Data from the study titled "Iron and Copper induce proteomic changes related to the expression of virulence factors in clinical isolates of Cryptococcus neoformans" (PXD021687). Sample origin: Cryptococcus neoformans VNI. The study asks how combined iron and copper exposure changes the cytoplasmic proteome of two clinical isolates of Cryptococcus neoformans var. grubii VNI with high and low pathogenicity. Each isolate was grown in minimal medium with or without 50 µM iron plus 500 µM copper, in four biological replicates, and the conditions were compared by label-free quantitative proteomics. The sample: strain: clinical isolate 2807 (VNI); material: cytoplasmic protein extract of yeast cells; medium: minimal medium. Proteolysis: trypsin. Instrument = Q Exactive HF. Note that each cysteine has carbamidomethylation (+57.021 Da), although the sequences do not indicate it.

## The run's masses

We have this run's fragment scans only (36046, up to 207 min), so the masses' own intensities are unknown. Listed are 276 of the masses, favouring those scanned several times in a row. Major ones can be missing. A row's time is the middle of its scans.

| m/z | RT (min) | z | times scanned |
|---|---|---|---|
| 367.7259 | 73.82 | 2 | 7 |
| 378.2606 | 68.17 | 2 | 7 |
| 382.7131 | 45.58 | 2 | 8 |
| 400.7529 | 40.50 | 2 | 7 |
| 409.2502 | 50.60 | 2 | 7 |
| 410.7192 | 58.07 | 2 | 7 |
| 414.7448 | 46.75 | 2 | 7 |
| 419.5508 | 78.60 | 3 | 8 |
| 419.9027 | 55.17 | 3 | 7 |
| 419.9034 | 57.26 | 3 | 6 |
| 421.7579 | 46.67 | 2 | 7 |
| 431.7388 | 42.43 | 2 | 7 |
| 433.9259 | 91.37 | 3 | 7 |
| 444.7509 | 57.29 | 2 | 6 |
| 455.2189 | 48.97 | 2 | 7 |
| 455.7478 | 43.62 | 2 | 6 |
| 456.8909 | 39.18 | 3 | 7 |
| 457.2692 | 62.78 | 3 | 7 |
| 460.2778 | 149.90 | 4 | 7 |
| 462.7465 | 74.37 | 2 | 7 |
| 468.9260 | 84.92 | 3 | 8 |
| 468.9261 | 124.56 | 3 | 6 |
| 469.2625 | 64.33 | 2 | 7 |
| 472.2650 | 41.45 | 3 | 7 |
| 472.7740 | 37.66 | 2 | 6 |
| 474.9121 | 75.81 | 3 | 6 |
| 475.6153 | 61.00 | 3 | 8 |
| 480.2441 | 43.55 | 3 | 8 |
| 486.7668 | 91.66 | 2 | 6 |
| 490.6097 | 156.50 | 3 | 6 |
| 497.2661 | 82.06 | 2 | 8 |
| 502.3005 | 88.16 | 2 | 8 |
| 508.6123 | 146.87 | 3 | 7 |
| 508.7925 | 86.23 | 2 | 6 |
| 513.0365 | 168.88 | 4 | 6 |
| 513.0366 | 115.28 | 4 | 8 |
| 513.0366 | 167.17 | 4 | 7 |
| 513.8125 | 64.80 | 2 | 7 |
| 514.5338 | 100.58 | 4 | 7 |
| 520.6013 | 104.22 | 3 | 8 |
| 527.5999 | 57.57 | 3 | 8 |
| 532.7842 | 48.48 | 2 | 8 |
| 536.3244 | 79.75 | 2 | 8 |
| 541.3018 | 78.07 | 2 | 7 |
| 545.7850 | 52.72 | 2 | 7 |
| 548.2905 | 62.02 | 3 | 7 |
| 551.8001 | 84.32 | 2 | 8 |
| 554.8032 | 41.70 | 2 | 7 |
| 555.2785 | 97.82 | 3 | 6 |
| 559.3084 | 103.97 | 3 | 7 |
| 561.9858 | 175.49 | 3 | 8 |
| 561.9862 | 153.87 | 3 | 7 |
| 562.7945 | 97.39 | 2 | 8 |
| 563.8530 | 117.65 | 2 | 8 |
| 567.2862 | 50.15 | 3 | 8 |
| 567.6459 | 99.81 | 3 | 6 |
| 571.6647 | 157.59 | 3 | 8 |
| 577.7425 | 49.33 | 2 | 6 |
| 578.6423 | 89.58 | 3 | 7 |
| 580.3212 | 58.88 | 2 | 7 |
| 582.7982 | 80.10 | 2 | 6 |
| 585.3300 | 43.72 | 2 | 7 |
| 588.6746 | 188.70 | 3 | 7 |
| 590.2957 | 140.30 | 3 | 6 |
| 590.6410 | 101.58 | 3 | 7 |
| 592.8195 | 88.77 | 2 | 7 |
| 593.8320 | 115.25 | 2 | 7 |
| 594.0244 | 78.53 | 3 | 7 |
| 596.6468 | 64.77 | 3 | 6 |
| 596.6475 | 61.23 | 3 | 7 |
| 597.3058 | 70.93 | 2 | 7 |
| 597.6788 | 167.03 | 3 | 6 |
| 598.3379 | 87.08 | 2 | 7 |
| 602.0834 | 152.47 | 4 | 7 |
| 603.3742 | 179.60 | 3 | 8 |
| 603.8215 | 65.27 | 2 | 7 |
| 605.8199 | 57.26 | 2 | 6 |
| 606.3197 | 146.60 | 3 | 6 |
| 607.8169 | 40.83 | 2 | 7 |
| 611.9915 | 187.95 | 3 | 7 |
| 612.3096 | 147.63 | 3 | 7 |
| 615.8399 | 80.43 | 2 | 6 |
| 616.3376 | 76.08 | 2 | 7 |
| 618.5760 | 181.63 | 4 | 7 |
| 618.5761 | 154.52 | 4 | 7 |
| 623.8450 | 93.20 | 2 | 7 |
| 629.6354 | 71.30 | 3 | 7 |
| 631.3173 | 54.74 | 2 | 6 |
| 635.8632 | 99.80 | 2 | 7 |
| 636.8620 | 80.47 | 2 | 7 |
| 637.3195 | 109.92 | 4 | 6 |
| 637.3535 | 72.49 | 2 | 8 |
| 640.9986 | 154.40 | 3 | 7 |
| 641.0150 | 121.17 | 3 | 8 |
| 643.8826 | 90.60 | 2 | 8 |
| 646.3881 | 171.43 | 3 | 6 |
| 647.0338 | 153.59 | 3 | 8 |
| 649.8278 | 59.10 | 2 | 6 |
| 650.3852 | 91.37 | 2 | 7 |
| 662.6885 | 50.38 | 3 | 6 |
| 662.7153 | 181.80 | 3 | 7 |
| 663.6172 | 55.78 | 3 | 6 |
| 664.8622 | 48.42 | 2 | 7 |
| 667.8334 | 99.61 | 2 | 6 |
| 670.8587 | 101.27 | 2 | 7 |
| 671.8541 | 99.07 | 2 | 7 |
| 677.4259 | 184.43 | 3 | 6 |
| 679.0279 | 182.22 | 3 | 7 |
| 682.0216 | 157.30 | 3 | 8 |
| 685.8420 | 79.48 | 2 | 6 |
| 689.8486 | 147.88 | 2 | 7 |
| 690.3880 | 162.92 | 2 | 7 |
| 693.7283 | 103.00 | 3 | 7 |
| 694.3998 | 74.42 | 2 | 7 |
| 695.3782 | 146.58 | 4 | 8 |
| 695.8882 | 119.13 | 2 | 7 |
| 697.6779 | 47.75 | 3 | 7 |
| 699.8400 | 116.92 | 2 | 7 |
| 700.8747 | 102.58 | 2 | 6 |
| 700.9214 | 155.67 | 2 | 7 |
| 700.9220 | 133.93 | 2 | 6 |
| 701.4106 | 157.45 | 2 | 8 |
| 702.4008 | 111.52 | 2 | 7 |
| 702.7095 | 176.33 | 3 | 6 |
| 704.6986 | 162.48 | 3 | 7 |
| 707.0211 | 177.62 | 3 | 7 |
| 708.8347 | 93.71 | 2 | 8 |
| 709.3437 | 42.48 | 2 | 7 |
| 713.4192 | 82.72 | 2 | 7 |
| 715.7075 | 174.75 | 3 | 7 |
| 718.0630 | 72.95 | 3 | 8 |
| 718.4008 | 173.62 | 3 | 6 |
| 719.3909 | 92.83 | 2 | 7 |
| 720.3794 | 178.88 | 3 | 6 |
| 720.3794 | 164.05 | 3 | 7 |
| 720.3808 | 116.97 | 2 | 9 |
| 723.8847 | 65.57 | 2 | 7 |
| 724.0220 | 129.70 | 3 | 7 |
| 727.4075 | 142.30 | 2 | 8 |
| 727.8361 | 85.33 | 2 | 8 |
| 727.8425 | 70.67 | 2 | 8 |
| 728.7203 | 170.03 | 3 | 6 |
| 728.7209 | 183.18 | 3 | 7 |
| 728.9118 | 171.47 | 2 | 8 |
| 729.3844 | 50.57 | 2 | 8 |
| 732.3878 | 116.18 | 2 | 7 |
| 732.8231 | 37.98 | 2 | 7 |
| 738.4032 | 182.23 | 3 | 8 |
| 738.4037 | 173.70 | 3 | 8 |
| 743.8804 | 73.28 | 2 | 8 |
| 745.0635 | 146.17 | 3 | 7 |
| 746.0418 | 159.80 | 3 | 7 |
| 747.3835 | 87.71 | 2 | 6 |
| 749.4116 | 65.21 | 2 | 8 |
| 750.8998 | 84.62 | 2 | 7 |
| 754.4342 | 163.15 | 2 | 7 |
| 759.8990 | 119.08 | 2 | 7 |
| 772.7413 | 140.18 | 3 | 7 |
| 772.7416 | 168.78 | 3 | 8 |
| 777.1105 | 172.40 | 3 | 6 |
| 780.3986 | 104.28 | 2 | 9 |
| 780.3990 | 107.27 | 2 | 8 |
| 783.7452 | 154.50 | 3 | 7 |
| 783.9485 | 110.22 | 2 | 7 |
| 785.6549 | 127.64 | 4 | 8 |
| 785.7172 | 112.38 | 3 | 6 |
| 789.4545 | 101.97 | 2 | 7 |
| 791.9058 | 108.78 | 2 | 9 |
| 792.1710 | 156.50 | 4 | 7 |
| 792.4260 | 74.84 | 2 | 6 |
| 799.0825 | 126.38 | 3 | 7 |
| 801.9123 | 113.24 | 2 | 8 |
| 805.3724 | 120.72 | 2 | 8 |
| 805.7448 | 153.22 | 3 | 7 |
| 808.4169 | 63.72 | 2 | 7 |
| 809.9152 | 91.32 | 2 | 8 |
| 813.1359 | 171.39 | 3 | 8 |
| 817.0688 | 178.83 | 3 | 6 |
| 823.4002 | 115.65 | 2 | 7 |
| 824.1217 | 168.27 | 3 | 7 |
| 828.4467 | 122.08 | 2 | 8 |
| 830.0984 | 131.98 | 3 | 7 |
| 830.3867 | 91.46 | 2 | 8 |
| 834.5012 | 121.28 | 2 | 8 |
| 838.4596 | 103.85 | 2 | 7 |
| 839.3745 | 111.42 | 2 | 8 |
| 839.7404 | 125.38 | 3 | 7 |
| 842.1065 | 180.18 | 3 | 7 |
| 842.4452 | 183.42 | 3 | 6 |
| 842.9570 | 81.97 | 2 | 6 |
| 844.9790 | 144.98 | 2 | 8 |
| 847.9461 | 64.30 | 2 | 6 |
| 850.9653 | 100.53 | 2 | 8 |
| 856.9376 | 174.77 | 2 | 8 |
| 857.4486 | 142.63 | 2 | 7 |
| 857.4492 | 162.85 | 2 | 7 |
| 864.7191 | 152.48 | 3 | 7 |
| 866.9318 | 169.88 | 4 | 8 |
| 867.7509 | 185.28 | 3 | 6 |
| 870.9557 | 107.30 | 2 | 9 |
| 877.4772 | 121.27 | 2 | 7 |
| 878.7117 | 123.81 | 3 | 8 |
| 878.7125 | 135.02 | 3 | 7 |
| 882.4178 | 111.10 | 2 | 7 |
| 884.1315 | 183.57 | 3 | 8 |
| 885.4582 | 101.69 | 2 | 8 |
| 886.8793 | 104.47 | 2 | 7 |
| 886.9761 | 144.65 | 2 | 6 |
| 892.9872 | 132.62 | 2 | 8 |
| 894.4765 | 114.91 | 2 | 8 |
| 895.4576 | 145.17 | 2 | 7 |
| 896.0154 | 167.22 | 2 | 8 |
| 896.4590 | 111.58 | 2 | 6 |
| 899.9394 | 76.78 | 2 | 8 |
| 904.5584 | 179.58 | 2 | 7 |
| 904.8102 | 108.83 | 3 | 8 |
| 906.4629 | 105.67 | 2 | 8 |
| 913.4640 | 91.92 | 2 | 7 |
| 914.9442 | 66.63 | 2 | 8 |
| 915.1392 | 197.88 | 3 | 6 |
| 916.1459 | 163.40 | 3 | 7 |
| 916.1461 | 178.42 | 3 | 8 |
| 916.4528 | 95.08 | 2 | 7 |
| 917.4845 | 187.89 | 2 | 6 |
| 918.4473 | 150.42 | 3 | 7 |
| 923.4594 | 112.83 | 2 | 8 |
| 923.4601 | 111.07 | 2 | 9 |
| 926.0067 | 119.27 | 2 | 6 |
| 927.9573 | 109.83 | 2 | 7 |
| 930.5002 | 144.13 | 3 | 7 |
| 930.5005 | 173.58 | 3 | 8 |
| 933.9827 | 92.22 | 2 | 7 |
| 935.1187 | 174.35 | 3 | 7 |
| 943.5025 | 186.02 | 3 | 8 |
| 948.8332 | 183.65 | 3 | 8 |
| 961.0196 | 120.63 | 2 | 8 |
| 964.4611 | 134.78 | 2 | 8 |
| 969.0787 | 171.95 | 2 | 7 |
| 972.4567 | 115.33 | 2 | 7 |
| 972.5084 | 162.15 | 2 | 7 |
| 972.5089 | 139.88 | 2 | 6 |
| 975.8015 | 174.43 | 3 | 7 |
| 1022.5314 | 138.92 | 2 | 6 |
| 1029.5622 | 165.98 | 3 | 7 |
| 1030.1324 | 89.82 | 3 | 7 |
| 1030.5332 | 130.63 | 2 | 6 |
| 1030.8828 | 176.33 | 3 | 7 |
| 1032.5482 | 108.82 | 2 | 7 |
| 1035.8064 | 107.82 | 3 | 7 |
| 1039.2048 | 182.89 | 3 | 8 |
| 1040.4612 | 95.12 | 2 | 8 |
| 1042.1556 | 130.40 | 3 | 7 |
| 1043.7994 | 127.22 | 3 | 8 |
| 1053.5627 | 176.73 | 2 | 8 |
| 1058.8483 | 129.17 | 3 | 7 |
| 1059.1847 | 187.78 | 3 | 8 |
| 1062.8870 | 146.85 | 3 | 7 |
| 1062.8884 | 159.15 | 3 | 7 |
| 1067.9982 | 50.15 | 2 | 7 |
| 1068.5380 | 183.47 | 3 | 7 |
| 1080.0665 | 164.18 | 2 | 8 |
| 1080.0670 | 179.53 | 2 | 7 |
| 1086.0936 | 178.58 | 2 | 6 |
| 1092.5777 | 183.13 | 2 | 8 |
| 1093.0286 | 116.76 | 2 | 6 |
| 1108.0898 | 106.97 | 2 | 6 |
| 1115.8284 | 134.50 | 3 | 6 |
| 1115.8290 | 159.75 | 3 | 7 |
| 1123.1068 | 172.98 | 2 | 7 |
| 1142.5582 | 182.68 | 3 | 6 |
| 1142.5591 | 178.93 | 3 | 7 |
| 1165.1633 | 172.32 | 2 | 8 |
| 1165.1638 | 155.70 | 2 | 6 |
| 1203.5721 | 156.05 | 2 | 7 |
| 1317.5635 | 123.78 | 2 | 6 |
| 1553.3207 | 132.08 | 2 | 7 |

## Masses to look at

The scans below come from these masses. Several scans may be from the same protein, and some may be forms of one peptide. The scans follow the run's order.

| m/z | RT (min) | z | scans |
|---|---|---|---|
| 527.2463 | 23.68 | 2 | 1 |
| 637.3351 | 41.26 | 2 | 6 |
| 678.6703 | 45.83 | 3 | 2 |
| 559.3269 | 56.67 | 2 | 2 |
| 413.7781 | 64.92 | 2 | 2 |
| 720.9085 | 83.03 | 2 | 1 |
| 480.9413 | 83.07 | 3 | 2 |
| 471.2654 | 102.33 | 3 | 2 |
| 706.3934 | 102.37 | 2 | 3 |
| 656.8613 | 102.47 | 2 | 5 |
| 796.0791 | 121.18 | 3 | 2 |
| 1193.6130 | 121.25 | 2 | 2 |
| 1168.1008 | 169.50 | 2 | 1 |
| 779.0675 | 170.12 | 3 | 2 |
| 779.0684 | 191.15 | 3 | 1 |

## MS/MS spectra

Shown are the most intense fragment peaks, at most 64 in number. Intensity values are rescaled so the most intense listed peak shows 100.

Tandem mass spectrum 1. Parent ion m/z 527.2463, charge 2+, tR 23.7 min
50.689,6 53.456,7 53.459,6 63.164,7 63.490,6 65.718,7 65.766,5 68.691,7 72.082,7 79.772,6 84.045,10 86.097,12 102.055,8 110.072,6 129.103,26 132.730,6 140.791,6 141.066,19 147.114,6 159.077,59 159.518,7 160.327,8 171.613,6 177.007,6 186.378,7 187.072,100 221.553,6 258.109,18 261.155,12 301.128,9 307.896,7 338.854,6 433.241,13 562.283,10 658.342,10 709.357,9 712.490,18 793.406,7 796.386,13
Candidate: GEASFETANK
Assignment confidence: 0.99
Source protein: Dihydrolipoyl dehydrogenase (CNAG_07004, J9VKA9)
Peak identities: Imm-E-H2O = 84.045 | Imm-E = 102.055 | y1-H2O = 129.103 | y1 = 147.114 | a2 = 159.077 | b2 = 187.072 | b3 = 258.109 | y2 = 261.155 | y4 = 433.241 | y5 = 562.283 | y6 = 709.357 | y7 = 796.386

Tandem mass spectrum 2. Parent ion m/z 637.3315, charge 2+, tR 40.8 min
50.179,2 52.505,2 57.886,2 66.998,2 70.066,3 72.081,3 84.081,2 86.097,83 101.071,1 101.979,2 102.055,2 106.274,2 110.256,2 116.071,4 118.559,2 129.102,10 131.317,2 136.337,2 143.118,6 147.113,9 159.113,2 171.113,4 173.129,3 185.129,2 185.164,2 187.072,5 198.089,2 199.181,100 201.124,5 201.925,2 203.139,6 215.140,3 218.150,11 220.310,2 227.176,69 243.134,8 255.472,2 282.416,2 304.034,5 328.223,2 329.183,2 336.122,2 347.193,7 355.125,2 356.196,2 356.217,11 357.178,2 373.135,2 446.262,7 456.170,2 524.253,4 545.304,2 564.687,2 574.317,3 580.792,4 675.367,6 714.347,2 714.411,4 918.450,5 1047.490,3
Candidate: LLEGGETQVEAK
Assignment confidence: 0.90
Source protein: Dihydrolipoyl dehydrogenase (CNAG_07004, J9VKA9)
Peak identities: Imm-V = 72.081 | Imm-K-NH3 = 84.081 | Imm-L/I = 86.097 | Imm-Q = 101.071 | Imm-E = 102.055 | y1-H2O = 129.102 | y1 = 147.113 | internal EG = 187.072 | a2 = 199.181 | y2-NH3 = 201.124 | internal LE-CO = 215.140 | y2 = 218.150 | b2 = 227.176 | internal LE = 243.134 | a3 = 328.223 | y3-H2O = 329.183 | y3 = 347.193 | b3 = 356.217 | internal QVE = 357.178 | internal EGGE = 373.135 | y4 = 446.262 | y10++ = 524.253 | y5 = 574.317 | y11++ = 580.792 | y6 = 675.367 | y9 = 918.450 | y10 = 1047.490

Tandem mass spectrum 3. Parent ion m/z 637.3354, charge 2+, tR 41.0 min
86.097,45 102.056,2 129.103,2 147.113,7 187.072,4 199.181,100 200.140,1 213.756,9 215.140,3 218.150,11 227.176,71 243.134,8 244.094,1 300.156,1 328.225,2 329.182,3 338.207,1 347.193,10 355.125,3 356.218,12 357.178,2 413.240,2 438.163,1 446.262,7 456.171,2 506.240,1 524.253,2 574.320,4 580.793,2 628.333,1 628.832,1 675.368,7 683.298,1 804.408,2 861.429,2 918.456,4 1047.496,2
Same precursor as scan 2 and at about the same time. Recurring here: scan 2's y3, y4, y5, y6, y9, y10, y10++ and y11++.
Candidate: LLEGGETQVEAK
Assignment confidence: 0.99
Source protein: Dihydrolipoyl dehydrogenase (CNAG_07004, J9VKA9)
Peak identities: Imm-L/I = 86.097 | Imm-E = 102.056 | y1-H2O = 129.103 | y1 = 147.113 | internal EG = 187.072 | a2 = 199.181 | y2-H2O = 200.140 | internal LE-CO = 215.140 | y2 = 218.150 | b2 = 227.176 | internal LE = 243.134 | internal EGG = 244.094 | internal LEG = 300.156 | a3 = 328.225 | y3-H2O = 329.182 | b3-H2O = 338.207 | y3 = 347.193 | b3 = 356.218 | internal QVE = 357.178 | b4 = 413.240 | y4 = 446.262 | y10++ = 524.253 | y5 = 574.320 | y11++ = 580.793 | precursor-H2O++ = 628.333 | precursor-H2O++ M+1 = 628.832 | y6 = 675.368 | y7 = 804.408 | y8 = 861.429 | y9 = 918.456 | y10 = 1047.496

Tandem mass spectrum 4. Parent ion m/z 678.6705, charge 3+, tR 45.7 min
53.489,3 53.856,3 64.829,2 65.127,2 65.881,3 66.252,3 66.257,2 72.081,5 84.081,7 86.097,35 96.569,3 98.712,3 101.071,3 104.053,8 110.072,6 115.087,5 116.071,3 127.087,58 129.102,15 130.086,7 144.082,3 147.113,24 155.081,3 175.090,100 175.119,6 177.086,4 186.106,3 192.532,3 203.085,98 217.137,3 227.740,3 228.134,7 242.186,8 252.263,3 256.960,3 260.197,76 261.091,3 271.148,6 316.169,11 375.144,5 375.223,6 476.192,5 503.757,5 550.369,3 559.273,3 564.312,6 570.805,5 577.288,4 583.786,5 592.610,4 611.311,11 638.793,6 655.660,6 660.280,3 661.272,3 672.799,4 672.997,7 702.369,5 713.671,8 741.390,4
Candidate: AMLNNSHIFHQTQHDLK
Assignment confidence: 0.99
Source protein: Dihydrolipoyl dehydrogenase (CNAG_07004, J9VKA9)
Peak identities: Imm-K-NH3 = 84.081 | Imm-L/I = 86.097 | Imm-Q = 101.071 | Imm-M = 104.053 | Imm-H = 110.072 | y1-H2O = 129.102 | y1-NH3 = 130.086 | y1 = 147.113 | a2 = 175.090 | b2 = 203.085 | internal LN = 228.134 | y2-H2O = 242.186 | y2 = 260.197 | b3 = 316.169 | y3 = 375.223 | y8++ = 503.757 | y9++ = 577.288 | y15+++ = 611.311 | b11-NH3++ = 638.793 | precursor-NH3+++ = 672.997 | y11++ = 702.369 | y6 = 741.390

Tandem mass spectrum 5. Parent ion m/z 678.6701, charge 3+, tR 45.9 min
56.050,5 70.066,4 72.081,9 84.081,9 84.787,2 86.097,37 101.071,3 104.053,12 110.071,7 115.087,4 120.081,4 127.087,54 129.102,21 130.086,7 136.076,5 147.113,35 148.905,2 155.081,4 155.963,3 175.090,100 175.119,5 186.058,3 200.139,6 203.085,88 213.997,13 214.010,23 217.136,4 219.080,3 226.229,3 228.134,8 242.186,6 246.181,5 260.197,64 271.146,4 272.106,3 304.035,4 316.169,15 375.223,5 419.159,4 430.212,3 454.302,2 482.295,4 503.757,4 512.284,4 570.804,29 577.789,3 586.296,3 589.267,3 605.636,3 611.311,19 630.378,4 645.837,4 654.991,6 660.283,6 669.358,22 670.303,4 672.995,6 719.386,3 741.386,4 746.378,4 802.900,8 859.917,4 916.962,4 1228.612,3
Same precursor as scan 4 and at about the same time. Recurring here: scan 4's b2, b3, y1, y2, y3, y6, y8++ and y15+++.
Candidate: AMLNNSHIFHQTQHDLK
Assignment confidence: 0.99
Source protein: Dihydrolipoyl dehydrogenase (CNAG_07004, J9VKA9)
Peak identities: Imm-K-NH3 = 84.081 | Imm-L/I = 86.097 | Imm-Q = 101.071 | Imm-M = 104.053 | Imm-H = 110.071 | Imm-F = 120.081 | y1-H2O = 129.102 | y1-NH3 = 130.086 | y1 = 147.113 | a2 = 175.090 | internal LN-CO = 200.139 | b2 = 203.085 | internal LN = 228.134 | y2-H2O = 242.186 | y2 = 260.197 | b3 = 316.169 | y3 = 375.223 | b4 = 430.212 | y8++ = 503.757 | y4 = 512.284 | y15+++ = 611.311 | y16+++ = 654.991 | precursor-NH3+++ = 672.995 | y6 = 741.386 | y13++ = 802.900 | y14++ = 859.917

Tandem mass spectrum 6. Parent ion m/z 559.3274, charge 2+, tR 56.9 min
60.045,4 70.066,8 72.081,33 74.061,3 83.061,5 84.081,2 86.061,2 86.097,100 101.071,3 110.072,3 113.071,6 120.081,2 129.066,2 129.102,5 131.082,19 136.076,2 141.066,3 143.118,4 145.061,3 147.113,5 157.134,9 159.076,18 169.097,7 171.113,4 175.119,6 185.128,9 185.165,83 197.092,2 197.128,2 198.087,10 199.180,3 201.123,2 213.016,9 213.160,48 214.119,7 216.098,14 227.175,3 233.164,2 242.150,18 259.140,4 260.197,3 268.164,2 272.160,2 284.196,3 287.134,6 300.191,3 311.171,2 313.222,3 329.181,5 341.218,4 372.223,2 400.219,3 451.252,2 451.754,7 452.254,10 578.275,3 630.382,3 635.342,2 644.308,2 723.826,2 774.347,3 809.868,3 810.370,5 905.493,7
Candidate: IVSSTGALELK
Assignment confidence: 0.99
Source protein: Dihydrolipoyl dehydrogenase (CNAG_07004, J9VKA9)
Peak identities: Imm-S = 60.045 | Imm-V = 72.081 | Imm-T = 74.061 | Imm-K-NH3 = 84.081 | Imm-L/I = 86.097 | internal GA-CO = 101.071 | internal GA = 129.066 | y1-H2O = 129.102 | internal TG-CO = 131.082 | internal TG-H2O = 141.066 | y1 = 147.113 | internal AL-CO = 157.134 | internal TG = 159.076 | internal AL = 185.128 | a2 = 185.165 | b2 = 213.160 | internal GAL = 242.150 | y2 = 260.197 | b3 = 300.191 | y6 = 630.382 | y9 = 905.493

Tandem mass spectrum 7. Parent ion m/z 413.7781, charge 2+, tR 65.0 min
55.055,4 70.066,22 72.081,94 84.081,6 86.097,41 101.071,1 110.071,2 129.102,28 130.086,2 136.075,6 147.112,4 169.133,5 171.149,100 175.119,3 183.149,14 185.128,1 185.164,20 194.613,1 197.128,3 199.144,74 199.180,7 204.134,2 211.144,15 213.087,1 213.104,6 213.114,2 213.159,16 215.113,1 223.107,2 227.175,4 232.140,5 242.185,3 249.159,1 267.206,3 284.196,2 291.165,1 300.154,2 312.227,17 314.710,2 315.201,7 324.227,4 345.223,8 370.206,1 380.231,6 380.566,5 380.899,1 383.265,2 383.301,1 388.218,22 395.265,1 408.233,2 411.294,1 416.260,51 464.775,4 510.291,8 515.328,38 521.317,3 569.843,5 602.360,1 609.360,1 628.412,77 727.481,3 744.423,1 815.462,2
Candidate: VVLVAIGR
Assignment confidence: 0.99
Source protein: Dihydrolipoyl dehydrogenase (CNAG_07004, J9VKA9)
Peak identities: Imm-V = 72.081 | Imm-L/I = 86.097 | a2 = 171.149 | y1 = 175.119 | internal AI = 185.128 | internal VL-CO = 185.164 | b2 = 199.144 | internal VL = 213.159 | y2-NH3 = 215.113 | y2 = 232.140 | internal LVA = 284.196 | b3 = 312.227 | y6++ = 314.710 | y3 = 345.223 | internal VLVA = 383.265 | a4 = 383.301 | b4 = 411.294 | y4 = 416.260 | y5 = 515.328 | y6 = 628.412 | y7 = 727.481

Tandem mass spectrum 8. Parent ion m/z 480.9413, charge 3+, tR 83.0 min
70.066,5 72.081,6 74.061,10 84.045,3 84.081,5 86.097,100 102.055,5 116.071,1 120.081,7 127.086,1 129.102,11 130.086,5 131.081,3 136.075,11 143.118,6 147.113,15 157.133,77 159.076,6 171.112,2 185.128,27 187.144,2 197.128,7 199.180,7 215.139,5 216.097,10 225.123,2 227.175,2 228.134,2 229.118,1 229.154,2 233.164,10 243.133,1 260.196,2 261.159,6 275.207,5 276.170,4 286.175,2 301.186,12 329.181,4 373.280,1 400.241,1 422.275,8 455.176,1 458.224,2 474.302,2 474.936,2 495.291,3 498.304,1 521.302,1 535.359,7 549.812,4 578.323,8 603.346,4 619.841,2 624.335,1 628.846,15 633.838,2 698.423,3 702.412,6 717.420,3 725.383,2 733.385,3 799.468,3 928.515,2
Candidate: ALTGGIETYLFKK
Assignment confidence: 0.99
Source protein: Dihydrolipoyl dehydrogenase (CNAG_07004, J9VKA9)
Peak identities: y1++ = 74.061 | Imm-E-H2O = 84.045 | Imm-K-NH3 = 84.081 | Imm-L/I = 86.097 | Imm-E = 102.055 | Imm-F = 120.081 | y1-H2O = 129.102 | y1-NH3 = 130.086 | internal TG-CO = 131.081 | Imm-Y = 136.075 | internal GI-CO = 143.118 | y1 = 147.113 | a2 = 157.133 | internal TG = 159.076 | internal GI = 171.112 | b2 = 185.128 | internal LT-CO = 187.144 | internal LT-H2O = 197.128 | internal LT = 215.139 | internal TGG = 216.097 | internal IE-H2O = 225.123 | internal GGI = 228.134 | internal LF-CO = 233.164 | internal IE = 243.133 | internal LF = 261.159 | y2 = 275.207 | internal FK = 276.170 | b3 = 286.175 | internal LTGG = 329.181 | y6++ = 400.241 | y3 = 422.275 | precursor-H2O+++ = 474.936 | b6-H2O = 495.291 | y8++ = 521.302 | y4 = 535.359 | y9++ = 549.812 | y10++ = 578.323 | y11-H2O++ = 619.841 | b7-H2O = 624.335 | y11++ = 628.846 | y5 = 698.423 | b8-H2O = 725.383 | y6 = 799.468 | y7 = 928.515

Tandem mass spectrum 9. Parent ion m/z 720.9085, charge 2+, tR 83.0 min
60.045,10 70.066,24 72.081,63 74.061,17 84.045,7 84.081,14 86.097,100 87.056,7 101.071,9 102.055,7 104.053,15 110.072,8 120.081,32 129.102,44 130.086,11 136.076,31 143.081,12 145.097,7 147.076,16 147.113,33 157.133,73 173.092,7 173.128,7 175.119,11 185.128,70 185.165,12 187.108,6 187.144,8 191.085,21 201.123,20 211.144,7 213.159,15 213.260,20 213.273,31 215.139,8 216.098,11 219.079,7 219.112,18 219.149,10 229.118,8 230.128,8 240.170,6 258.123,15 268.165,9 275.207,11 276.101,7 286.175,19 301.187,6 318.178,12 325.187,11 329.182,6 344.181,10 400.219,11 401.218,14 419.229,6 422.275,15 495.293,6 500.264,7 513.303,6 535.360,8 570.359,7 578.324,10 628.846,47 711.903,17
Same neutral mass as scan 8, in a different charge state and at about the same time. Recurring here: scan 8's b2, b3, y1, y2, y3, y4, y10++ and y11++.
Candidate: ALTGGIETYLFKK
Assignment confidence: 0.99
Source protein: Dihydrolipoyl dehydrogenase (CNAG_07004, J9VKA9)
Peak identities: Imm-T = 74.061 | Imm-E-H2O = 84.045 | Imm-K-NH3 = 84.081 | Imm-L/I = 86.097 | Imm-E = 102.055 | Imm-F = 120.081 | y1-H2O = 129.102 | y1-NH3 = 130.086 | Imm-Y = 136.076 | y1 = 147.113 | a2 = 157.133 | b2 = 185.128 | internal LT-CO = 187.144 | internal LT = 215.139 | internal TGG = 216.098 | b3-H2O = 268.165 | y2 = 275.207 | b3 = 286.175 | b4-H2O = 325.187 | internal LTGG = 329.182 | internal IET = 344.181 | b5 = 400.219 | y3 = 422.275 | b6-H2O = 495.293 | b6 = 513.303 | y4 = 535.360 | y10++ = 578.324 | y11++ = 628.846 | precursor-H2O++ = 711.903

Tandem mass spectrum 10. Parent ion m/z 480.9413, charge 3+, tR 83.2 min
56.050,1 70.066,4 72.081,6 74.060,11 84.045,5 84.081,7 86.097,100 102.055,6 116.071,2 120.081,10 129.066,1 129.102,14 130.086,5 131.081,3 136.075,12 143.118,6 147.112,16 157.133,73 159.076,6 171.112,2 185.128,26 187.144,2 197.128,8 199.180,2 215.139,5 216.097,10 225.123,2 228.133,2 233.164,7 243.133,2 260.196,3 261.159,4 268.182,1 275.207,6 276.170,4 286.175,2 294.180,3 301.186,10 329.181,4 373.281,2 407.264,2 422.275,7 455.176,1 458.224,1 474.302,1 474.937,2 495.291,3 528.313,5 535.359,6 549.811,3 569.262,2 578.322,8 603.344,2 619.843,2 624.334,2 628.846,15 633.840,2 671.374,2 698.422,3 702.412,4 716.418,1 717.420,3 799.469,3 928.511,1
The same precursor as scan 8 and at about the same time. Shared peaks include that scan's y3, y4, y5, y6, y7, y9++, y10++ and y11++.
Candidate: ALTGGIETYLFKK
Assignment confidence: 0.99
Source protein: Dihydrolipoyl dehydrogenase (CNAG_07004, J9VKA9)
Peak identities: y1++ = 74.060 | Imm-E-H2O = 84.045 | Imm-K-NH3 = 84.081 | Imm-L/I = 86.097 | Imm-E = 102.055 | Imm-F = 120.081 | y1-H2O = 129.102 | y1-NH3 = 130.086 | internal TG-CO = 131.081 | Imm-Y = 136.075 | internal GI-CO = 143.118 | y1 = 147.112 | a2 = 157.133 | internal TG = 159.076 | internal GI = 171.112 | b2 = 185.128 | internal LT-CO = 187.144 | internal LT-H2O = 197.128 | internal LT = 215.139 | internal TGG = 216.097 | internal IE-H2O = 225.123 | internal GGI = 228.133 | internal LF-CO = 233.164 | internal IE = 243.133 | internal LF = 261.159 | y4++ = 268.182 | y2 = 275.207 | internal FK = 276.170 | b3 = 286.175 | internal LTGG = 329.181 | y3 = 422.275 | precursor-H2O+++ = 474.937 | b6-H2O = 495.291 | y4 = 535.359 | y9++ = 549.811 | y10++ = 578.322 | y11-H2O++ = 619.843 | b7-H2O = 624.334 | y11++ = 628.846 | y5 = 698.422 | y6 = 799.469 | y7 = 928.511

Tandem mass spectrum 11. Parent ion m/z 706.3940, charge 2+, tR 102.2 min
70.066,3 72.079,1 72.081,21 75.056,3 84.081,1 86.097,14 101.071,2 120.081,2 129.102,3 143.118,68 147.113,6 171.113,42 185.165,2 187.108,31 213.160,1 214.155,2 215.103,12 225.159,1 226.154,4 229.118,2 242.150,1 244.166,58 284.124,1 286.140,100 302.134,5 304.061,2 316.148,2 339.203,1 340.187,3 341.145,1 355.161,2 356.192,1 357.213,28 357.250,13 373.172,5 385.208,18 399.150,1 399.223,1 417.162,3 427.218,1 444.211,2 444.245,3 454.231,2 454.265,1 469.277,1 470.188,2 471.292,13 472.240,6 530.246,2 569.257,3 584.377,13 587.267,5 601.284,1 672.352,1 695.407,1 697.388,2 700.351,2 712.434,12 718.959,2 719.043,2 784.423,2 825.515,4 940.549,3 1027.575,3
Candidate: GIDVSDIQLNLPK
Assignment confidence: 0.99
Source protein: Dihydrolipoyl dehydrogenase (CNAG_07004, J9VKA9)
Peak identities: Imm-P = 70.066 | Imm-V = 72.081 | Imm-K-NH3 = 84.081 | Imm-L/I = 86.097 | Imm-Q = 101.071 | y1-H2O = 129.102 | a2 = 143.118 | y1 = 147.113 | b2 = 171.113 | internal VS = 187.108 | internal IQ-CO = 214.155 | internal DV = 215.103 | y2-H2O = 226.154 | internal ID = 229.118 | internal IQ = 242.150 | y2 = 244.166 | internal DVS-H2O = 284.124 | b3 = 286.140 | internal DVS = 302.134 | internal SDI = 316.148 | internal QLN = 356.192 | a4 = 357.213 | y3 = 357.250 | b4 = 385.208 | internal DVSD = 417.162 | internal SDIQ = 444.211 | a5 = 444.245 | b5-H2O = 454.231 | y4-NH3 = 454.265 | internal IQLN = 469.277 | y4 = 471.292 | b5 = 472.240 | b6-H2O = 569.257 | y5 = 584.377 | b6 = 587.267 | a7 = 672.352 | y6-NH3 = 695.407 | precursor-H2O++ = 697.388 | b7 = 700.351 | y6 = 712.434 | y7 = 825.515 | y8 = 940.549 | y9 = 1027.575

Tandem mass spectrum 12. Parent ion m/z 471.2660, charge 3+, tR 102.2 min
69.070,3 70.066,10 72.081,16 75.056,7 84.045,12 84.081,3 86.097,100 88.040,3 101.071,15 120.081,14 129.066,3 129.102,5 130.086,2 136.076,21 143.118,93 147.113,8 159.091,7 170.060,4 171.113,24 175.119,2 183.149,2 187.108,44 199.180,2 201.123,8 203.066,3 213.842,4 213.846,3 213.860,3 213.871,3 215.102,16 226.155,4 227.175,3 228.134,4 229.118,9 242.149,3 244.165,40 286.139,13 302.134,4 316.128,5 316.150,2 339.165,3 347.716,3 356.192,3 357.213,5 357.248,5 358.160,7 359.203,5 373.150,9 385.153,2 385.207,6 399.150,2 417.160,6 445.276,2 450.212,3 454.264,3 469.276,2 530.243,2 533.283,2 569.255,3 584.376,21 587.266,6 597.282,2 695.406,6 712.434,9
Same neutral mass as scan 11, in a different charge state and at about the same time. Shared peaks include that scan's b3, b4, b6, y1, y2, y3, y5 and y6.
Candidate: GIDVSDIQLNLPK
Assignment confidence: 0.99
Source protein: Dihydrolipoyl dehydrogenase (CNAG_07004, J9VKA9)
Peak identities: Imm-P = 70.066 | Imm-V = 72.081 | Imm-Q-NH3 = 84.045 | Imm-K-NH3 = 84.081 | Imm-L/I = 86.097 | Imm-D = 88.040 | Imm-Q = 101.071 | y1-H2O = 129.102 | y1-NH3 = 130.086 | a2 = 143.118 | y1 = 147.113 | b2 = 171.113 | internal VS = 187.108 | internal ID-CO = 201.123 | internal SD = 203.066 | internal DV = 215.102 | y2-H2O = 226.155 | internal LN = 228.134 | internal ID = 229.118 | internal IQ = 242.149 | y2 = 244.165 | b3 = 286.139 | internal DVS = 302.134 | internal SDI = 316.150 | internal QLN = 356.192 | a4 = 357.213 | y3 = 357.248 | b4 = 385.207 | internal DVSD = 417.160 | y4-NH3 = 454.264 | internal IQLN = 469.276 | b6-H2O = 569.255 | y5 = 584.376 | b6 = 587.266 | y6-NH3 = 695.406 | y6 = 712.434

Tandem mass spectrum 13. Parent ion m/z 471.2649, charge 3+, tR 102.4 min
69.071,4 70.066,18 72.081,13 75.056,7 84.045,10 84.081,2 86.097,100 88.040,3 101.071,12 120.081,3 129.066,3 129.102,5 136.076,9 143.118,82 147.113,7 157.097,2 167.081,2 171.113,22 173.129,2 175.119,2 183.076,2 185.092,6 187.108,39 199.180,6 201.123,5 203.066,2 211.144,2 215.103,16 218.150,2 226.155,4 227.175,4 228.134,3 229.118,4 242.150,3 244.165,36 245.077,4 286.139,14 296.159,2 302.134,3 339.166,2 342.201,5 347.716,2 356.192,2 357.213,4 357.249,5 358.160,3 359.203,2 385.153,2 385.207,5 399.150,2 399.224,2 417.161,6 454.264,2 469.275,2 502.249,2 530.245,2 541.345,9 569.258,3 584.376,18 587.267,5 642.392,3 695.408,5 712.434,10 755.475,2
The same neutral mass as scan 11, in a different charge state and at about the same time. Recurring here: that scan's b3, b4, b6, y1, y2, y3, y5 and y6.
Candidate: GIDVSDIQLNLPK
Assignment confidence: 0.99
Source protein: Dihydrolipoyl dehydrogenase (CNAG_07004, J9VKA9)
Peak identities: Imm-P = 70.066 | Imm-V = 72.081 | Imm-Q-NH3 = 84.045 | Imm-K-NH3 = 84.081 | Imm-L/I = 86.097 | Imm-D = 88.040 | Imm-Q = 101.071 | y1-H2O = 129.102 | a2 = 143.118 | y1 = 147.113 | b2 = 171.113 | internal VS = 187.108 | internal ID-CO = 201.123 | internal SD = 203.066 | internal LP = 211.144 | internal DV = 215.103 | y2-H2O = 226.155 | internal LN = 228.134 | internal ID = 229.118 | internal IQ = 242.150 | y2 = 244.165 | b3 = 286.139 | internal DVS = 302.134 | internal QLN = 356.192 | a4 = 357.213 | y3 = 357.249 | b4 = 385.207 | internal DVSD = 417.161 | y4-NH3 = 454.264 | internal IQLN = 469.275 | b6-H2O = 569.258 | y5 = 584.376 | b6 = 587.267 | y6-NH3 = 695.408 | y6 = 712.434

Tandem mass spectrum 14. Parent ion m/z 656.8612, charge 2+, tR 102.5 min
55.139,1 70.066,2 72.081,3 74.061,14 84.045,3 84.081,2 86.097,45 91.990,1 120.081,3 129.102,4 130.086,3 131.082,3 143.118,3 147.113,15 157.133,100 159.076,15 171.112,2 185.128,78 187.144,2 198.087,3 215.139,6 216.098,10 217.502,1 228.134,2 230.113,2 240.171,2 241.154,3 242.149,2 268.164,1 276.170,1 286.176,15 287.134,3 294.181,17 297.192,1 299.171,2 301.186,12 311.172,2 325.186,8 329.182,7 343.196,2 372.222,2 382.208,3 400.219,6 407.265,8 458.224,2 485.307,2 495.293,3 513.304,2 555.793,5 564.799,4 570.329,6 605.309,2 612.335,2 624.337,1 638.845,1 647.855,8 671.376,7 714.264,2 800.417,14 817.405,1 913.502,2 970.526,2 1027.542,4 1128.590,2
Compared with scan 8, the neutral mass is about 128.09 Da lighter. The peaks in common include that scan's b2, b3 and y1. Shifted by that mass: that scan's y3 to 294.181 (y2 here), y4 to 407.265 (y3 here), y5 to 570.329 (y4 here), y6 to 671.376 (y5 here), y7 to 800.417 (y6 here).
Candidate: ALTGGIETYLFK
Assignment confidence: 0.99
Source protein: Dihydrolipoyl dehydrogenase (CNAG_07004, J9VKA9)
Peak identities: Imm-T = 74.061 | Imm-E-H2O = 84.045 | Imm-K-NH3 = 84.081 | Imm-L/I = 86.097 | Imm-F = 120.081 | y1-H2O = 129.102 | y1-NH3 = 130.086 | internal TG-CO = 131.082 | internal GI-CO = 143.118 | y1 = 147.113 | a2 = 157.133 | internal TG = 159.076 | internal GI = 171.112 | b2 = 185.128 | internal LT-CO = 187.144 | internal TGG-H2O = 198.087 | internal LT = 215.139 | internal TGG = 216.098 | internal GGI = 228.134 | b3-H2O = 268.164 | y2-H2O = 276.170 | b3 = 286.176 | y2 = 294.181 | b4-H2O = 325.186 | internal LTGG = 329.182 | b4 = 343.196 | a5 = 372.222 | b5-H2O = 382.208 | b5 = 400.219 | y3 = 407.265 | a6 = 485.307 | b6-H2O = 495.293 | b6 = 513.304 | y10-H2O++ = 555.793 | y10++ = 564.799 | y4 = 570.329 | y11-H2O++ = 612.335 | b7-H2O = 624.337 | precursor-H2O++ = 647.855 | y5 = 671.376 | y6 = 800.417 | y7 = 913.502 | y8 = 970.526 | y9 = 1027.542 | y10 = 1128.590

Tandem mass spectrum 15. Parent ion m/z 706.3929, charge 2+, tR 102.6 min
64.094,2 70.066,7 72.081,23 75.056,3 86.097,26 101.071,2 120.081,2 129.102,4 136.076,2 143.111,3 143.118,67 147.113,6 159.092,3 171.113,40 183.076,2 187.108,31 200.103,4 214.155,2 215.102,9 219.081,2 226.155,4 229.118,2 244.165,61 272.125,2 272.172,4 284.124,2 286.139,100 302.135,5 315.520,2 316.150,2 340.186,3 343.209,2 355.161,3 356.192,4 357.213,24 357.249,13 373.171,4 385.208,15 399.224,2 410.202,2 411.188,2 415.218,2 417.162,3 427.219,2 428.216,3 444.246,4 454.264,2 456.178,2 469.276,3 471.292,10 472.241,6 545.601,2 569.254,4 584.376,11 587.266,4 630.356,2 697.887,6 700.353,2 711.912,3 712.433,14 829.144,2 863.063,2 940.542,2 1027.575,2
The same neutral mass as scan 13, in a different charge state and at about the same time. Shared peaks include scan 13's b3, b4, b6, y1, y2, y3, y5 and y6.
Candidate: GIDVSDIQLNLPK
Assignment confidence: 0.99
Source protein: Dihydrolipoyl dehydrogenase (CNAG_07004, J9VKA9)
Peak identities: Imm-P = 70.066 | Imm-V = 72.081 | Imm-L/I = 86.097 | Imm-Q = 101.071 | y1-H2O = 129.102 | a2 = 143.118 | y1 = 147.113 | b2 = 171.113 | internal VS = 187.108 | internal DV = 215.102 | y2-H2O = 226.155 | internal ID = 229.118 | y2 = 244.165 | internal DVS-H2O = 284.124 | b3 = 286.139 | internal DVS = 302.135 | internal SDI = 316.150 | internal QLN = 356.192 | a4 = 357.213 | y3 = 357.249 | b4 = 385.208 | internal IDVS = 415.218 | internal DVSD = 417.162 | a5 = 444.246 | y4-NH3 = 454.264 | internal IQLN = 469.276 | y4 = 471.292 | b5 = 472.241 | b6-H2O = 569.254 | y5 = 584.376 | b6 = 587.266 | b7 = 700.353 | y6 = 712.433 | y8 = 940.542 | y9 = 1027.575

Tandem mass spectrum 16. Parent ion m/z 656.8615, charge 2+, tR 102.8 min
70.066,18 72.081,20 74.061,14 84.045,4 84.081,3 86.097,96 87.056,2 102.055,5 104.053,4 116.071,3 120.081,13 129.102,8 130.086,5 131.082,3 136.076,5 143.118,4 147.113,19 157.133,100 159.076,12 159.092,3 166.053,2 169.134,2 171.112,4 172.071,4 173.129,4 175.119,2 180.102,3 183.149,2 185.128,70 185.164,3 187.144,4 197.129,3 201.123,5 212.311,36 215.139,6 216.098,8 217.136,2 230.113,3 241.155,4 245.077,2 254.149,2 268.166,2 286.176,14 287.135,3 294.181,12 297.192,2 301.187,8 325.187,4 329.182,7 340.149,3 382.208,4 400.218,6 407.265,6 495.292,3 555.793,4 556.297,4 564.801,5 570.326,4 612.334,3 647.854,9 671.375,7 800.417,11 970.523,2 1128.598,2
The same precursor as scan 14 and at about the same time. Recurring here: that scan's y2, y3, y4, y5, y6, y8, y10 and y10++.
Candidate: ALTGGIETYLFK
Assignment confidence: 0.99
Source protein: Dihydrolipoyl dehydrogenase (CNAG_07004, J9VKA9)
Peak identities: Imm-T = 74.061 | Imm-E-H2O = 84.045 | Imm-K-NH3 = 84.081 | Imm-L/I = 86.097 | Imm-E = 102.055 | Imm-F = 120.081 | y1-H2O = 129.102 | y1-NH3 = 130.086 | internal TG-CO = 131.082 | Imm-Y = 136.076 | internal GI-CO = 143.118 | y1 = 147.113 | a2 = 157.133 | internal TG = 159.076 | internal GI = 171.112 | b2 = 185.128 | internal LT-CO = 187.144 | internal LT-H2O = 197.129 | internal LT = 215.139 | internal TGG = 216.098 | b3-H2O = 268.166 | b3 = 286.176 | y2 = 294.181 | b4-H2O = 325.187 | internal LTGG = 329.182 | b5-H2O = 382.208 | b5 = 400.218 | y3 = 407.265 | b6-H2O = 495.292 | y10-H2O++ = 555.793 | y10-H2O++ M+1 = 556.297 | y10++ = 564.801 | y4 = 570.326 | y11-H2O++ = 612.334 | precursor-H2O++ = 647.854 | y5 = 671.375 | y6 = 800.417 | y8 = 970.523 | y10 = 1128.598

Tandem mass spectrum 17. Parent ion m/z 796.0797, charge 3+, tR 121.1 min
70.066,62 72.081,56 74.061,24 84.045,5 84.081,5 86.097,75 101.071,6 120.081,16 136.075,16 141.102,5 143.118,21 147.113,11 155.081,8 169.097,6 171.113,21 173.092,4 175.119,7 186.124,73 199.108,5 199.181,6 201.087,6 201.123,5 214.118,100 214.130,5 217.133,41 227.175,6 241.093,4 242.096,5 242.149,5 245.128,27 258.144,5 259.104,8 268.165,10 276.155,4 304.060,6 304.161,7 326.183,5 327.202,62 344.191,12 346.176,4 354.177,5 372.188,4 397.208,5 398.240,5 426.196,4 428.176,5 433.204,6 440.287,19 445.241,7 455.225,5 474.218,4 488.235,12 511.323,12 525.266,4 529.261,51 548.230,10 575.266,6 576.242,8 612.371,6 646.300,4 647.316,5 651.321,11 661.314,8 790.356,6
Candidate: NVIIATGSEVTPFPGLEIDEER
Assignment confidence: 0.99
Source protein: Dihydrolipoyl dehydrogenase (CNAG_07004, J9VKA9)
Peak identities: Imm-P = 70.066 | Imm-V = 72.081 | Imm-T = 74.061 | Imm-E-H2O = 84.045 | Imm-L/I = 86.097 | Imm-F = 120.081 | internal GL-CO = 143.118 | internal PG = 155.081 | internal GL = 171.113 | internal AT = 173.092 | y1 = 175.119 | a2 = 186.124 | internal TP = 199.108 | internal II-CO = 199.181 | internal VT = 201.123 | b2 = 214.118 | internal PF-CO = 217.133 | internal II = 227.175 | internal PF = 245.128 | internal PGL = 268.165 | y2 = 304.161 | b3 = 327.202 | internal TPF = 346.176 | internal PGLE = 397.208 | y3 = 433.204 | b4 = 440.287 | internal VTPF = 445.241 | b5 = 511.323 | y9++ = 529.261 | y4 = 548.230 | b6 = 612.371 | y11++ = 651.321 | y5 = 661.314 | y6 = 790.356

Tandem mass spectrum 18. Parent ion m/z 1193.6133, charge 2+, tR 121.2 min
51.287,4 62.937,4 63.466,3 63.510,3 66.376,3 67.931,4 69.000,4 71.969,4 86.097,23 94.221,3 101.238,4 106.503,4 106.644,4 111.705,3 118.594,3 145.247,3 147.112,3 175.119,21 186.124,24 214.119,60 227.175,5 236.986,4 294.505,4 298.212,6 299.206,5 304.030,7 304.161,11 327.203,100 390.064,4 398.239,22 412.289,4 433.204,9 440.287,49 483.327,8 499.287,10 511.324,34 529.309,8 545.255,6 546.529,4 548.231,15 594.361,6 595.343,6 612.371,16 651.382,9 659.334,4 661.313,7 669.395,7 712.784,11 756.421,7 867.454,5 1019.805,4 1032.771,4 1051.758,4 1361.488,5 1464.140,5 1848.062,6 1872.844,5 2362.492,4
The same neutral mass as scan 17, at another charge and at about the same time. Recurring here: scan 17's b4, b5, b6, y1, y2, y3, y4 and y5.
Candidate: NVIIATGSEVTPFPGLEIDEER
Assignment confidence: 0.99
Source protein: Dihydrolipoyl dehydrogenase (CNAG_07004, J9VKA9)
Peak identities: Imm-L/I = 86.097 | y1 = 175.119 | a2 = 186.124 | b2 = 214.119 | internal II = 227.175 | internal IIA = 298.212 | a3 = 299.206 | y2 = 304.161 | b3 = 327.203 | a4 = 412.289 | y3 = 433.204 | b4 = 440.287 | a5 = 483.327 | b5 = 511.324 | y4 = 548.231 | b6-H2O = 594.361 | b6-NH3 = 595.343 | b6 = 612.371 | b7-H2O = 651.382 | y5 = 661.313 | b7 = 669.395 | b8 = 756.421 | b9-H2O = 867.454

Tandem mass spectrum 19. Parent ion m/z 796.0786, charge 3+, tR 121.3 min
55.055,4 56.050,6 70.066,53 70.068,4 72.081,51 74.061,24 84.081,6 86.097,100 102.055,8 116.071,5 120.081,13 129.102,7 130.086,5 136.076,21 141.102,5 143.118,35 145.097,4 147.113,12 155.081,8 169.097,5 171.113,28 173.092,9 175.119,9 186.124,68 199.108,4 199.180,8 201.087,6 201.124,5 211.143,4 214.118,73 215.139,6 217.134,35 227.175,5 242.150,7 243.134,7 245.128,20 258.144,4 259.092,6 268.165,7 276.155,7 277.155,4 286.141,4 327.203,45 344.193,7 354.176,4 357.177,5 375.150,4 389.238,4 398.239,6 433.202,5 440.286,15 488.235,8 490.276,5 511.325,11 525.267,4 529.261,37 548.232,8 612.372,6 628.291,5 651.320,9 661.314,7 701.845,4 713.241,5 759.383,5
The same neutral mass as scan 18, in a different charge state and at about the same time. Shared peaks include scan 18's b3, b4, b5, b6, y1, y3, y4 and y5.
Candidate: NVIIATGSEVTPFPGLEIDEER
Assignment confidence: 0.99
Source protein: Dihydrolipoyl dehydrogenase (CNAG_07004, J9VKA9)
Peak identities: Imm-P = 70.066 | Imm-V = 72.081 | Imm-T = 74.061 | Imm-L/I = 86.097 | Imm-E = 102.055 | Imm-F = 120.081 | internal GL-CO = 143.118 | internal AT-CO = 145.097 | internal PG = 155.081 | internal GL = 171.113 | internal AT = 173.092 | y1 = 175.119 | a2 = 186.124 | internal TP = 199.108 | internal II-CO = 199.180 | internal VT = 201.124 | b2 = 214.118 | internal LE-CO = 215.139 | internal PF-CO = 217.134 | internal II = 227.175 | internal LE = 243.134 | internal PF = 245.128 | internal EE = 259.092 | internal PGL = 268.165 | b3 = 327.203 | internal TGSE = 375.150 | y3 = 433.202 | b4 = 440.286 | b5 = 511.325 | y9++ = 529.261 | y4 = 548.232 | b6 = 612.372 | y11++ = 651.320 | y5 = 661.314 | y12++ = 701.845

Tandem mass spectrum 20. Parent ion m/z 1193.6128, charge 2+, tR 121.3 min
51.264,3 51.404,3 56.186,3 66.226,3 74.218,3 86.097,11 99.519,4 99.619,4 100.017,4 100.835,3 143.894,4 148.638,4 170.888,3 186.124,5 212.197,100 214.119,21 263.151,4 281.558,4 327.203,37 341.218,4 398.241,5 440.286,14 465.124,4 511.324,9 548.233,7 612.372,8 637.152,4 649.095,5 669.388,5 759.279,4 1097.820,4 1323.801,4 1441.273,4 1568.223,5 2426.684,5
The same precursor as scan 18 and at about the same time. Shared peaks include that scan's b2, b3, b4, b5, b6, b7 and y4.
Candidate: NVIIATGSEVTPFPGLEIDEER
Assignment confidence: 0.90
Source protein: Dihydrolipoyl dehydrogenase (CNAG_07004, J9VKA9)
Peak identities: Imm-L/I = 86.097 | a2 = 186.124 | b2 = 214.119 | b3 = 327.203 | b4 = 440.286 | b5 = 511.324 | y4 = 548.233 | b6 = 612.372 | b7 = 669.388

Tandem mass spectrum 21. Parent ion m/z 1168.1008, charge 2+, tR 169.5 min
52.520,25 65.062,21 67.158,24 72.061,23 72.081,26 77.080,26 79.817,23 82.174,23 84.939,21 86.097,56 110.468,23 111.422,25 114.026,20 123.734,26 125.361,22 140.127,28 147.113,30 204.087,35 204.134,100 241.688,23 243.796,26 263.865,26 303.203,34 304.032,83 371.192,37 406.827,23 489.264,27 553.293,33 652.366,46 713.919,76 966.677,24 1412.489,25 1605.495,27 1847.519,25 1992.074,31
Candidate: LGAEVTVVEYLGAIGAGMDGEVGK
Assignment confidence: 0.60
Other candidates: another sequence or form [0.40]
Source protein: Dihydrolipoyl dehydrogenase (CNAG_07004, J9VKA9), if the peptide is right
Peak identities: Imm-V = 72.081 | Imm-L/I = 86.097 | y1 = 147.113 | y2 = 204.134 | y3 = 303.203 | b4 = 371.192 | y5 = 489.264 | b6-H2O = 553.293 | b7-H2O = 652.366

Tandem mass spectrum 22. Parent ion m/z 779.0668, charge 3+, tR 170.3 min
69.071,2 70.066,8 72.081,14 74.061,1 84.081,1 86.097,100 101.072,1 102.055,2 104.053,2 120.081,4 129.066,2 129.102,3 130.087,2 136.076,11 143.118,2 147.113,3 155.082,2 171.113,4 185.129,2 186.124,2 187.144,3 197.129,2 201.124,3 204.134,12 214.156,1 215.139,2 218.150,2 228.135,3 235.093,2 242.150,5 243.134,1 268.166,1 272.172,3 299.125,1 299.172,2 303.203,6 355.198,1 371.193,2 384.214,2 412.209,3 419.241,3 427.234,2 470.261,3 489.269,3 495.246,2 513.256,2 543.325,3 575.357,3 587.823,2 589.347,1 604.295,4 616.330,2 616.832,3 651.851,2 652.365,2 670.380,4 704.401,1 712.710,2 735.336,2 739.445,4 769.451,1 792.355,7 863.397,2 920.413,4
Candidate: LGAEVTVVEYLGAIGAGMDGEVGK
Assignment confidence: 0.99
Source protein: Dihydrolipoyl dehydrogenase (CNAG_07004, J9VKA9)
Peak identities: Imm-V = 72.081 | y1++ = 74.061 | Imm-K-NH3 = 84.081 | Imm-L/I = 86.097 | internal GA-CO = 101.072 | Imm-E = 102.055 | Imm-M = 104.053 | internal GA = 129.066 | y1-H2O = 129.102 | y1-NH3 = 130.087 | Imm-Y = 136.076 | a2 = 143.118 | y1 = 147.113 | b2 = 171.113 | internal AI = 185.129 | y2-H2O = 186.124 | internal VT = 201.124 | y2 = 204.134 | a3 = 214.156 | b3 = 242.150 | internal GAIG = 299.172 | y3 = 303.203 | b4 = 371.193 | b5 = 470.261 | y5 = 489.269 | y6 = 604.295 | b7-H2O = 652.365 | b7 = 670.380 | y7 = 735.336 | b8 = 769.451 | y8 = 792.355 | y9 = 863.397 | y10 = 920.413

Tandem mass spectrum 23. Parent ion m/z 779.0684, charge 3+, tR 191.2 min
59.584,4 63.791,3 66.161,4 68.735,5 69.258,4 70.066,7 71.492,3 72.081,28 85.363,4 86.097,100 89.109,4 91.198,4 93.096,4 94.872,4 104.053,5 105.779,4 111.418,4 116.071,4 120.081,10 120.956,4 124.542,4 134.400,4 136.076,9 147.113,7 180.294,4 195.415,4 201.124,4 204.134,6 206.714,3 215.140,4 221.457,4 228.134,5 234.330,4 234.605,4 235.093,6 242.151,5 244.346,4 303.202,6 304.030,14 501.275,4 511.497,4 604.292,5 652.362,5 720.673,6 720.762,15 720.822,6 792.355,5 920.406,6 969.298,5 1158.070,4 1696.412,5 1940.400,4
Same precursor as scan 22, but 21 min later. Recurring here: that scan's b3, y1, y2, y3, y6, y8 and y10.
Candidate: LGAEVTVVEYLGAIGAGMDGEVGK
Assignment confidence: 0.90
Source protein: Dihydrolipoyl dehydrogenase (CNAG_07004, J9VKA9)
Peak identities: Imm-V = 72.081 | Imm-L/I = 86.097 | Imm-M = 104.053 | Imm-Y = 136.076 | y1 = 147.113 | internal VT = 201.124 | y2 = 204.134 | b3 = 242.151 | y3 = 303.202 | y6 = 604.292 | b7-H2O = 652.362 | y8 = 792.355 | y10 = 920.406

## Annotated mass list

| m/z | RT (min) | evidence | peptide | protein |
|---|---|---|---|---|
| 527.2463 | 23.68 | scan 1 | GEASFETANK | Dihydrolipoyl dehydrogenase (J9VKA9) |
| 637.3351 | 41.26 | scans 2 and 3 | LLEGGETQVEAK | Dihydrolipoyl dehydrogenase (J9VKA9) |
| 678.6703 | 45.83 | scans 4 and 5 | AMLNNSHIFHQTQHDLK | Dihydrolipoyl dehydrogenase (J9VKA9) |
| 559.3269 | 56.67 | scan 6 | IVSSTGALELK | Dihydrolipoyl dehydrogenase (J9VKA9) |
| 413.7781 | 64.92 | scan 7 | VVLVAIGR | Dihydrolipoyl dehydrogenase (J9VKA9) |
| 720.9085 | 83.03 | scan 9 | ALTGGIETYLFKK | Dihydrolipoyl dehydrogenase (J9VKA9) |
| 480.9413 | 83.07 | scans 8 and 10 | ALTGGIETYLFKK | Dihydrolipoyl dehydrogenase (J9VKA9) |
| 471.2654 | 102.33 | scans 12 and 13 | GIDVSDIQLNLPK | Dihydrolipoyl dehydrogenase (J9VKA9) |
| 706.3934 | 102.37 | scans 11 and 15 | GIDVSDIQLNLPK | Dihydrolipoyl dehydrogenase (J9VKA9) |
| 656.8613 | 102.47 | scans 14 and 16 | ALTGGIETYLFK | Dihydrolipoyl dehydrogenase (J9VKA9) |
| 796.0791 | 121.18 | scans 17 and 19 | NVIIATGSEVTPFPGLEIDEER | Dihydrolipoyl dehydrogenase (J9VKA9) |
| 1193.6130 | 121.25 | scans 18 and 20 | NVIIATGSEVTPFPGLEIDEER | Dihydrolipoyl dehydrogenase (J9VKA9) |
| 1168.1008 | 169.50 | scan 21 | LGAEVTVVEYLGAIGAGMDGEVGK (uncertain) | Dihydrolipoyl dehydrogenase (J9VKA9), if the peptide is right |
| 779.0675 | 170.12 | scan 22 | LGAEVTVVEYLGAIGAGMDGEVGK | Dihydrolipoyl dehydrogenase (J9VKA9) |
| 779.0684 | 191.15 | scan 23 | LGAEVTVVEYLGAIGAGMDGEVGK | Dihydrolipoyl dehydrogenase (J9VKA9) |

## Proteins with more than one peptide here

- Scans 1, 2, 3, 4, 5, 6, 7, 8, 9, 10, 11, 12, 13, 14, 15, 16, 17, 18, 19, 20, 22 and 23: 10 peptides of Dihydrolipoyl dehydrogenase (CNAG_07004, J9VKA9). These scans cover residues 95-111, 114-126, 137-149, 157-166, 171-215, 240-263 and 311-318 of its 511 residues. Scan 21 may belong here too.